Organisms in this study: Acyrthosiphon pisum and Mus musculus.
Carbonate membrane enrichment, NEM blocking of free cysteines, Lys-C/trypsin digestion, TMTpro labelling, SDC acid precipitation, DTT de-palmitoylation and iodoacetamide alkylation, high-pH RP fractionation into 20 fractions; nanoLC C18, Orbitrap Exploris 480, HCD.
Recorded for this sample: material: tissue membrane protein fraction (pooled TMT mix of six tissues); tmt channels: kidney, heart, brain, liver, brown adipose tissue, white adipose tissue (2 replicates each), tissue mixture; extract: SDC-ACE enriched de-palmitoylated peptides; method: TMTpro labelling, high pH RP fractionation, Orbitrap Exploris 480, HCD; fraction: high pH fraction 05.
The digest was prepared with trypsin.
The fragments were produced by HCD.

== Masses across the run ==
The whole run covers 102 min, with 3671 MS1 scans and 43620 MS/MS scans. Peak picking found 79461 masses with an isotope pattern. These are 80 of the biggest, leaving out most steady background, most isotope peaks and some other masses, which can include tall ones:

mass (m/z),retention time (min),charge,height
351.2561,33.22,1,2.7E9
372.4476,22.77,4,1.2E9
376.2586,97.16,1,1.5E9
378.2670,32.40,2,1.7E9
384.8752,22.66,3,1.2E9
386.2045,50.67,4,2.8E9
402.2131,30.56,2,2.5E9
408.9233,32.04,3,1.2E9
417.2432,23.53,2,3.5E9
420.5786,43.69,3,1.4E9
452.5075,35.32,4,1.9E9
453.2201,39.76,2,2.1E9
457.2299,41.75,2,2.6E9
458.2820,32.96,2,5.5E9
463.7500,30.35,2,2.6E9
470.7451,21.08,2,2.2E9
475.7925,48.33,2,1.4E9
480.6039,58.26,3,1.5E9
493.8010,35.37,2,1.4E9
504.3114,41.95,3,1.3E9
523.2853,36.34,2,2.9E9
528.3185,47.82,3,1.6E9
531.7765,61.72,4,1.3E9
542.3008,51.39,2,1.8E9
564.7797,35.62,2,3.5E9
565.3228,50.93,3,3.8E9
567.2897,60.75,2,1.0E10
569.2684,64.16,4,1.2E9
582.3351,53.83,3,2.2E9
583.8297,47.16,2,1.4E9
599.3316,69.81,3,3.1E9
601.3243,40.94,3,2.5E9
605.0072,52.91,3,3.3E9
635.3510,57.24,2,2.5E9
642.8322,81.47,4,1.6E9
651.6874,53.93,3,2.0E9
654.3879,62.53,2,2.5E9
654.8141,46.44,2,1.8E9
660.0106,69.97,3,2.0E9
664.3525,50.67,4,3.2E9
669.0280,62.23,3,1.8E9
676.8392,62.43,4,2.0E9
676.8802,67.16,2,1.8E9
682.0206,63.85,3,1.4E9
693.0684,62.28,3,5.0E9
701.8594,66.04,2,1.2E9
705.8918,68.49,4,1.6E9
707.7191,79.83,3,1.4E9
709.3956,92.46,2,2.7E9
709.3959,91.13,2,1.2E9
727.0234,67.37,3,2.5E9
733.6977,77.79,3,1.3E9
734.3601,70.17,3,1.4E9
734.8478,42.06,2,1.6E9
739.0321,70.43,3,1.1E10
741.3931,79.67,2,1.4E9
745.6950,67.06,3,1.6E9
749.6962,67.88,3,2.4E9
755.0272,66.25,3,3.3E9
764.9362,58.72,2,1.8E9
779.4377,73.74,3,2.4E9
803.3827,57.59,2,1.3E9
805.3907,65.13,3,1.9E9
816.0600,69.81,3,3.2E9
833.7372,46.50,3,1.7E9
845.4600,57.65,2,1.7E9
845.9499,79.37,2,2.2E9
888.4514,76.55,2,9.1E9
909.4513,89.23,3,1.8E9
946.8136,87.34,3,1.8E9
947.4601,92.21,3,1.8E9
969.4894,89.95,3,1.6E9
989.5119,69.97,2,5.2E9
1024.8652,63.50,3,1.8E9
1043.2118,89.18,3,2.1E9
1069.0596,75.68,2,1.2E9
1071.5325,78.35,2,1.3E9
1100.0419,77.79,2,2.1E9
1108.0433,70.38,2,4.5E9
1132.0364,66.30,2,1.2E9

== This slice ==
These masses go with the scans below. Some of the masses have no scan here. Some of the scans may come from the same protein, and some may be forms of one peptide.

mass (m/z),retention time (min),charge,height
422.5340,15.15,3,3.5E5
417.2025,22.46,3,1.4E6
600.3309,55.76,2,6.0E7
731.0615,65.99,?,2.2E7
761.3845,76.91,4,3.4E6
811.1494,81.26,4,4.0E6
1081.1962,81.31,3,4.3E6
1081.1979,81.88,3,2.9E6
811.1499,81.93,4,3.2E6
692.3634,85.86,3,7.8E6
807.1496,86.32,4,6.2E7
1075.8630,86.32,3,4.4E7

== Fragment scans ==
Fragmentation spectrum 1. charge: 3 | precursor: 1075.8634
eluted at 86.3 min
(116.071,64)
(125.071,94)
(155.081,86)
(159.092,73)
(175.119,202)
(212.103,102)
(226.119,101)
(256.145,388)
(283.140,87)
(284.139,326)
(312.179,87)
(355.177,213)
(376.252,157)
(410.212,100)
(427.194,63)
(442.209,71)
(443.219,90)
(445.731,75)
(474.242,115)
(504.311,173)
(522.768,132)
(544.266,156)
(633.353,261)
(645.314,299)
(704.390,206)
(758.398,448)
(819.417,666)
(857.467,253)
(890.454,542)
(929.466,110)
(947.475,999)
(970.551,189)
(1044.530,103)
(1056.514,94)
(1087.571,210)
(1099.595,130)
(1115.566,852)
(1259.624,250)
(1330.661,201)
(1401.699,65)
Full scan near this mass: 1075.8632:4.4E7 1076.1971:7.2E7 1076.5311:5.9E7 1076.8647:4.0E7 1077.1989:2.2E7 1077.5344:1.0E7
Labelled peaks: 175.12 (y1) | 312.18 (y2) | 443.22 (y3) | 544.27 (y4) | 645.31 (y5) | 758.40 (y6) | 857.47 (y7) | 970.55 (y8) | 1099.60 (y9) | 1259.62 (y10) | 1330.66 (y11) | 1401.70 (y12) | 376.25 (b1) | 504.31 (b2) | 633.35 (b3) | 704.39 (b4) | 819.42 (b5) | 890.45 (b6) | 947.48 (b7) | 1044.53 (b8) | 1115.57 (b9) | 929.47 (b7-H2O) | 1087.57 (a9) | 155.08 (internal-GP) | 212.10 (internal-PN) | 226.12 (internal-AGP) | 256.15 (internal-PW-CO) | 283.14 (internal-PNA) | 284.14 (internal-PW) | 355.18 (internal-APW) | 442.21 (internal-PWAS) | 159.09 (imm. W)
Putative peptide: (tmtpro)-AQEADAGPAPWASGPNAAC(cam)ELVLTTMHR (very strong, 99%)

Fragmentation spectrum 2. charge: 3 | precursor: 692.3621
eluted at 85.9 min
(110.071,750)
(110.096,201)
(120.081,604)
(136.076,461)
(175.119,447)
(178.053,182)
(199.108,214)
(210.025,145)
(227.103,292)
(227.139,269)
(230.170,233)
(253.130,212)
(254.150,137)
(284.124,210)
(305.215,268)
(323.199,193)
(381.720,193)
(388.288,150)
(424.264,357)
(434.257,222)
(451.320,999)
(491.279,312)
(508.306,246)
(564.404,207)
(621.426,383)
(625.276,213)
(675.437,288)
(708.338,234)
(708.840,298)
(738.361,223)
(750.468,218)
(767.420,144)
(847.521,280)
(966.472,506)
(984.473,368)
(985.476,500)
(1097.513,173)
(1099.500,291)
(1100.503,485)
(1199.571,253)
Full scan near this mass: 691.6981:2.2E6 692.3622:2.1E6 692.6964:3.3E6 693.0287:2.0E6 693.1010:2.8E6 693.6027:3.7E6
Labelled peaks: 451.32 (y1) | 564.40 (y2) | 621.43 (y3) | 750.47 (y4) | 847.52 (y5) | 424.26 (y5++) | 625.28 (b6) | 738.36 (b7) | 966.47 (b9) | 1097.51 (b10) | 284.12 (internal-PEG) | 110.07 (imm. H) | 305.22 (whole tag)
Putative peptide: AAVMHDILDMMPEGIK(tmtpro) (very strong, 99%)

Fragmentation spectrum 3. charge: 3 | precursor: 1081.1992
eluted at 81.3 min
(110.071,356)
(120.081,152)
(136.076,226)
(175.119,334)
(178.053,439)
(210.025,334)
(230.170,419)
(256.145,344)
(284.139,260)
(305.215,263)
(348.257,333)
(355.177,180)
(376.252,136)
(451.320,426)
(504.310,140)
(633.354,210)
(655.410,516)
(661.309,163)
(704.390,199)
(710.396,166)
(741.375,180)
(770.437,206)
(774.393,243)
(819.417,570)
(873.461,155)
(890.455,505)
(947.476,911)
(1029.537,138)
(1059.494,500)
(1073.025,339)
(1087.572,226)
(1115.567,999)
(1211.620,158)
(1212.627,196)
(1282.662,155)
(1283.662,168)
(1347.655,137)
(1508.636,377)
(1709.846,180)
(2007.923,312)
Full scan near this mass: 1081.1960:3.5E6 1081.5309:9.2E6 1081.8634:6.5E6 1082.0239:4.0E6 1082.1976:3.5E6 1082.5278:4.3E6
Against scan 1, this peptide measures about 16.01 Da heavier. Recurring here: scan 1's b2, b3, b4, b5, b6, b7, b9 and y1. Moved by the same mass: that scan's y5 to 661.31, y6 to 774.39, y7 to 873.46.
Labelled peaks: 175.12 (y1) | 661.31 (y5) | 774.39 (y6) | 873.46 (y7) | 376.25 (b1) | 504.31 (b2) | 633.35 (b3) | 704.39 (b4) | 819.42 (b5) | 890.46 (b6) | 947.48 (b7) | 1115.57 (b9) | 1212.63 (b10) | 710.40 (y6-CH4SO) | 1211.62 (y10-CH4SO) | 1282.66 (y11-CH4SO) | 348.26 (a1) | 1087.57 (a9) | 256.15 (internal-PW-CO) | 284.14 (internal-PW) | 355.18 (internal-APW) | 110.07 (imm. H) | 305.22 (whole tag) | 1283.66 (y11-CH4SO isotope)
Putative peptide: (tmtpro)-AQEADAGPAPWASGPNAAC(cam)ELVLTTM(ox)HR (strong, 90%)

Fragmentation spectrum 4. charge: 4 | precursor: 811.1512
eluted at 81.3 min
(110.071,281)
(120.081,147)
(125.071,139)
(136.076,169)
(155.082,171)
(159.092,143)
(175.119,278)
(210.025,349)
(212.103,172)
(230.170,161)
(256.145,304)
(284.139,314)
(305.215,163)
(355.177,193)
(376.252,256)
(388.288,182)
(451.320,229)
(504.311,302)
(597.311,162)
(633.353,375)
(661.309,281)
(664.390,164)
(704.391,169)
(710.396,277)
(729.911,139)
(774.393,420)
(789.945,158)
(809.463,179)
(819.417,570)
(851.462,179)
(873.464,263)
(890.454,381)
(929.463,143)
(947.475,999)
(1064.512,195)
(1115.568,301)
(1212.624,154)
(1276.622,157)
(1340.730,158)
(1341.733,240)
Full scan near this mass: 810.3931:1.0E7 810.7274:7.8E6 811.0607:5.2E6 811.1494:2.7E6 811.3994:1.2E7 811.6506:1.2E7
The same neutral mass as scan 3, at another charge and at about the same time. The peaks in common include scan 3's b6, b7, b9, b10, y1, y5, y6 and y7.
Labelled peaks: 175.12 (y1) | 661.31 (y5) | 774.39 (y6) | 873.46 (y7) | 376.25 (b1) | 504.31 (b2) | 633.35 (b3) | 704.39 (b4) | 819.42 (b5) | 890.45 (b6) | 947.48 (b7) | 1115.57 (b9) | 1212.62 (b10) | 597.31 (y5-CH4SO) | 710.40 (y6-CH4SO) | 809.46 (y7-CH4SO) | 929.46 (b7-H2O) | 155.08 (internal-GP) | 212.10 (internal-PN) | 256.15 (internal-PW-CO) | 284.14 (internal-PW) | 355.18 (internal-APW) | 110.07 (imm. H) | 159.09 (imm. W) | 305.22 (whole tag)
Putative peptide: (tmtpro)-AQEADAGPAPWASGPNAAC(cam)ELVLTTM(ox)HR (strong, 90%)

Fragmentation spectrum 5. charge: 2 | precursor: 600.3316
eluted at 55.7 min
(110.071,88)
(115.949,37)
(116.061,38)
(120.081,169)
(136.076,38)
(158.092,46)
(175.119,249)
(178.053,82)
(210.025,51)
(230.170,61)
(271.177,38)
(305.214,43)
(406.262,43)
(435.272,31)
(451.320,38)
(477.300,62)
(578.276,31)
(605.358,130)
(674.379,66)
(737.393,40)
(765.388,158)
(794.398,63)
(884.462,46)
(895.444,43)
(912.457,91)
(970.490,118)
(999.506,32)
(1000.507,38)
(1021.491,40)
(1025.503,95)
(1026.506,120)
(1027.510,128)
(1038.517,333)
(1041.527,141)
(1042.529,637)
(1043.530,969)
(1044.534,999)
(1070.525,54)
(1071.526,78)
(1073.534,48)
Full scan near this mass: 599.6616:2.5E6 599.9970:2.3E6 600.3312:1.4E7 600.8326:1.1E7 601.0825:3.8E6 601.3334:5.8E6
Labelled peaks: 175.12 (y1) | 435.27 (y3) | 794.40 (y6) | 406.26 (b1) | 477.30 (b2) | 605.36 (b3) | 765.39 (b4) | 912.46 (b5) | 158.09 (y1-NH3) | 271.18 (y2-NH3) | 578.28 (y4-NH3) | 737.39 (a4) | 884.46 (a5) | 120.08 (imm. F) | 305.21 (whole tag)
Putative peptide: (tmtpro)-TAQC(cam)FLR (very strong, 99%)

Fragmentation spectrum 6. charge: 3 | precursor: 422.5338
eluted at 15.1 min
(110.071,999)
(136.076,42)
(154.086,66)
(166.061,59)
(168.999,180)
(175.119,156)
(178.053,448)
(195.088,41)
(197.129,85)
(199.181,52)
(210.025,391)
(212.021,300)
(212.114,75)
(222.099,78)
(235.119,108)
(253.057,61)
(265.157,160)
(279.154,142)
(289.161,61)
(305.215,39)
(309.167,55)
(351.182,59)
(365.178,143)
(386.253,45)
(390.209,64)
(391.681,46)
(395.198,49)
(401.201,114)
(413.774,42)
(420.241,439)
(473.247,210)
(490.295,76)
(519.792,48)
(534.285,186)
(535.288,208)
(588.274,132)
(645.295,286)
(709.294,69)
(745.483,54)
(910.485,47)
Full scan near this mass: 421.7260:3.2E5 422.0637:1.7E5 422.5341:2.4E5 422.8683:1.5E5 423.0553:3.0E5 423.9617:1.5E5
Labelled peaks: 175.12 (y1) | 289.16 (y2) | 390.21 (y3) | 709.29 (y6) | 420.24 (b1) | 279.15 (b2++) | 365.18 (b4++) | 473.25 (y4-CH4SO) | 588.27 (y5-CH4SO) | 645.30 (y6-CH4SO) | 401.20 (precursor-CH4SO+++) | 110.07 (imm. H) | 305.22 (whole tag)
Putative peptide: (tmtpro)-DHGDM(ox)TNR (very strong, 99%)

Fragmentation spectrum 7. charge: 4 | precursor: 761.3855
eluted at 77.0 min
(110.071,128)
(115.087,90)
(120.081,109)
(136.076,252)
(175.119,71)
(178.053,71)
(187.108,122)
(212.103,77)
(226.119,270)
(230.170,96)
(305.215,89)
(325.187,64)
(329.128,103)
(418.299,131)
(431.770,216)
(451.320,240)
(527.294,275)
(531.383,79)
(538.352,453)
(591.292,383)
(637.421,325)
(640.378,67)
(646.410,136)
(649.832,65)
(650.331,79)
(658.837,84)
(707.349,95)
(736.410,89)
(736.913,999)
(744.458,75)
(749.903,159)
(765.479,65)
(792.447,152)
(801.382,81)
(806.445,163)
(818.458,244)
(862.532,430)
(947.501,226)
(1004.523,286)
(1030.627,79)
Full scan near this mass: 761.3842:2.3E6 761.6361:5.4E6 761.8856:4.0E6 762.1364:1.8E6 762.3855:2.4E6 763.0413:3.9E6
Labelled peaks: 451.32 (y1) | 538.35 (y2) | 637.42 (y3) | 765.48 (y4) | 862.53 (y5) | 431.77 (y5++) | 1030.63 (y7) | 418.30 (b1) | 531.38 (b2) | 646.41 (b3) | 818.46 (b5) | 947.50 (b6) | 1004.52 (b7) | 187.11 (internal-VS) | 212.10 (internal-PN) | 226.12 (internal-PQ) | 325.19 (internal-PQV) | 329.13 (internal-C(cam)PA) | 136.08 (imm. Y) | 305.22 (whole tag)
Putative peptide: (tmtpro)-LLDGDEGPNTGGMGAYC(cam)PAPQVSK(tmtpro) (very strong, 99%)

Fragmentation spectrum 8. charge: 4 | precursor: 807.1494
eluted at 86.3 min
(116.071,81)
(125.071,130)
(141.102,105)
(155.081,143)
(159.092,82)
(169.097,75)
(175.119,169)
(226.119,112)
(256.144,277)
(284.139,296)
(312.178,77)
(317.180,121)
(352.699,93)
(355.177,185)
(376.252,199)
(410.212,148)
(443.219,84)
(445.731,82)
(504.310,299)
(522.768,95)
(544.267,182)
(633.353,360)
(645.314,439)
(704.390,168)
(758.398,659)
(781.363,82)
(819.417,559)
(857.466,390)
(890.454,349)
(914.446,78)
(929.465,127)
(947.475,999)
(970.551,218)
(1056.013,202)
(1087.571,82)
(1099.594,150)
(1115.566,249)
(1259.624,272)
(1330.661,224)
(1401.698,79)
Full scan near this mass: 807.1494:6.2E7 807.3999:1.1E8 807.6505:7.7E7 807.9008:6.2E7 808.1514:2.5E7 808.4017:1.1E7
The same neutral mass as scan 1, in a different charge state and at about the same time. The peaks in common include scan 1's y5, y6, y7, y8, y9, y10, y11 and y12.
Labelled peaks: 175.12 (y1) | 312.18 (y2) | 443.22 (y3) | 544.27 (y4) | 645.31 (y5) | 758.40 (y6) | 857.47 (y7) | 970.55 (y8) | 1099.59 (y9) | 1259.62 (y10) | 1330.66 (y11) | 1401.70 (y12) | 914.45 (y17++) | 1056.01 (y19++) | 376.25 (b1) | 504.31 (b2) | 633.35 (b3) | 704.39 (b4) | 819.42 (b5) | 890.45 (b6) | 947.48 (b7) | 1115.57 (b9) | 929.47 (b7-H2O) | 1087.57 (a9) | 141.10 (internal-PA-CO) | 155.08 (internal-GP) | 169.10 (internal-PA) | 226.12 (internal-AGP) | 256.14 (internal-PW-CO) | 284.14 (internal-PW) | 355.18 (internal-APW) | 159.09 (imm. W)
Putative peptide: (tmtpro)-AQEADAGPAPWASGPNAAC(cam)ELVLTTMHR (very strong, 99%)

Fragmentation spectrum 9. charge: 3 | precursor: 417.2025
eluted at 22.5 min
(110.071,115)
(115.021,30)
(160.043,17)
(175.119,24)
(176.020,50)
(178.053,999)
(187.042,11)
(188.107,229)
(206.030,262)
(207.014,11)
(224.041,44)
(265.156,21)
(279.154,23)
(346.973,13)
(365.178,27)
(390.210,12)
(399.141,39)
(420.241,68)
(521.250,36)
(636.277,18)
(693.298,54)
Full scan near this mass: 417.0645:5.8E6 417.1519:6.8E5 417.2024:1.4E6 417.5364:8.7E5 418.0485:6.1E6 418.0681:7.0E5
Relative to scan 6, this peptide measures about 15.99 Da lighter. Recurring here: scan 6's b1, b2++, b4++, y1 and y3. Shifted by that mass: scan 6's y6 to 693.30.
Labelled peaks: 175.12 (y1) | 390.21 (y3) | 521.25 (y4) | 636.28 (y5) | 693.30 (y6) | 420.24 (b1) | 279.15 (b2++) | 365.18 (b4++) | 110.07 (imm. H)
Putative peptide: (tmtpro)-DHGDMTNR (very strong, 99%)

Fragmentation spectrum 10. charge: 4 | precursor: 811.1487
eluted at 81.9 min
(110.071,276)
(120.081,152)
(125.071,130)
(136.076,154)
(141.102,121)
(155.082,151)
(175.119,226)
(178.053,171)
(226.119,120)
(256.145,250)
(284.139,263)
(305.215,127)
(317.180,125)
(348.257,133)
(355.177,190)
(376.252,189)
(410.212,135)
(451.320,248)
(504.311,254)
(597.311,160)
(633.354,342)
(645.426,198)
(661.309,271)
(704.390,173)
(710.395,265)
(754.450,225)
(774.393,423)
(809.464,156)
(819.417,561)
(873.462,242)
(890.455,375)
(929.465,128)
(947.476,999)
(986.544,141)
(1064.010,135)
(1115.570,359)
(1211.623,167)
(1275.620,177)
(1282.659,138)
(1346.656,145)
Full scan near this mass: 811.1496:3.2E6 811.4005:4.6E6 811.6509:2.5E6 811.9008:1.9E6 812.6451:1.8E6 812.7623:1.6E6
Same precursor as scan 4. Recurring here: that scan's b5, b6, b7, b9, y1, y5, y6 and y7.
Labelled peaks: 175.12 (y1) | 661.31 (y5) | 774.39 (y6) | 873.46 (y7) | 986.54 (y8) | 1275.62 (y10) | 1346.66 (y11) | 1064.01 (y19++) | 376.25 (b1) | 504.31 (b2) | 633.35 (b3) | 704.39 (b4) | 819.42 (b5) | 890.46 (b6) | 947.48 (b7) | 1115.57 (b9) | 597.31 (y5-CH4SO) | 710.40 (y6-CH4SO) | 809.46 (y7-CH4SO) | 1211.62 (y10-CH4SO) | 1282.66 (y11-CH4SO) | 929.47 (b7-H2O) | 348.26 (a1) | 155.08 (internal-GP) | 226.12 (internal-AGP) | 256.15 (internal-PW-CO) | 284.14 (internal-PW) | 355.18 (internal-APW) | 110.07 (imm. H) | 305.22 (whole tag)
Putative peptide: (tmtpro)-AQEADAGPAPWASGPNAAC(cam)ELVLTTM(ox)HR (very strong, 99%)

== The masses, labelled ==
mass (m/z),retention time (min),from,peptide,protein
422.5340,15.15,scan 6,(tmtpro)-DHGDM(ox)TNR,Prpf8
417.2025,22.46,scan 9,(tmtpro)-DHGDMTNR,Prpf8
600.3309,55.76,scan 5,(tmtpro)-TAQC(cam)FLR,Prpf8
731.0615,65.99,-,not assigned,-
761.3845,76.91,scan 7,(tmtpro)-LLDGDEGPNTGGMGAYC(cam)PAPQVSK(tmtpro),Gart
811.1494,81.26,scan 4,(tmtpro)-AQEADAGPAPWASGPNAAC(cam)ELVLTTM(ox)HR,Rab11fip5
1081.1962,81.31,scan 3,(tmtpro)-AQEADAGPAPWASGPNAAC(cam)ELVLTTM(ox)HR,Rab11fip5
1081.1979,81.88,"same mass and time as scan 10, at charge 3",(tmtpro)-AQEADAGPAPWASGPNAAC(cam)ELVLTTM(ox)HR,Rab11fip5
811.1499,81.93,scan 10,(tmtpro)-AQEADAGPAPWASGPNAAC(cam)ELVLTTM(ox)HR,Rab11fip5
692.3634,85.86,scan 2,AAVMHDILDMMPEGIK(tmtpro),Prpf8
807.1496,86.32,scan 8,(tmtpro)-AQEADAGPAPWASGPNAAC(cam)ELVLTTMHR,Rab11fip5
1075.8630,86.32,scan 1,(tmtpro)-AQEADAGPAPWASGPNAAC(cam)ELVLTTMHR,Rab11fip5

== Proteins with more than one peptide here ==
- Scans 2, 5, 6 and 9: 3 peptides of Pre-mRNA-processing-splicing factor 8 (Prpf8, Q99PV0). These scans cover residues 72-79, 687-702 and 1225-1231 of its 2335 residues.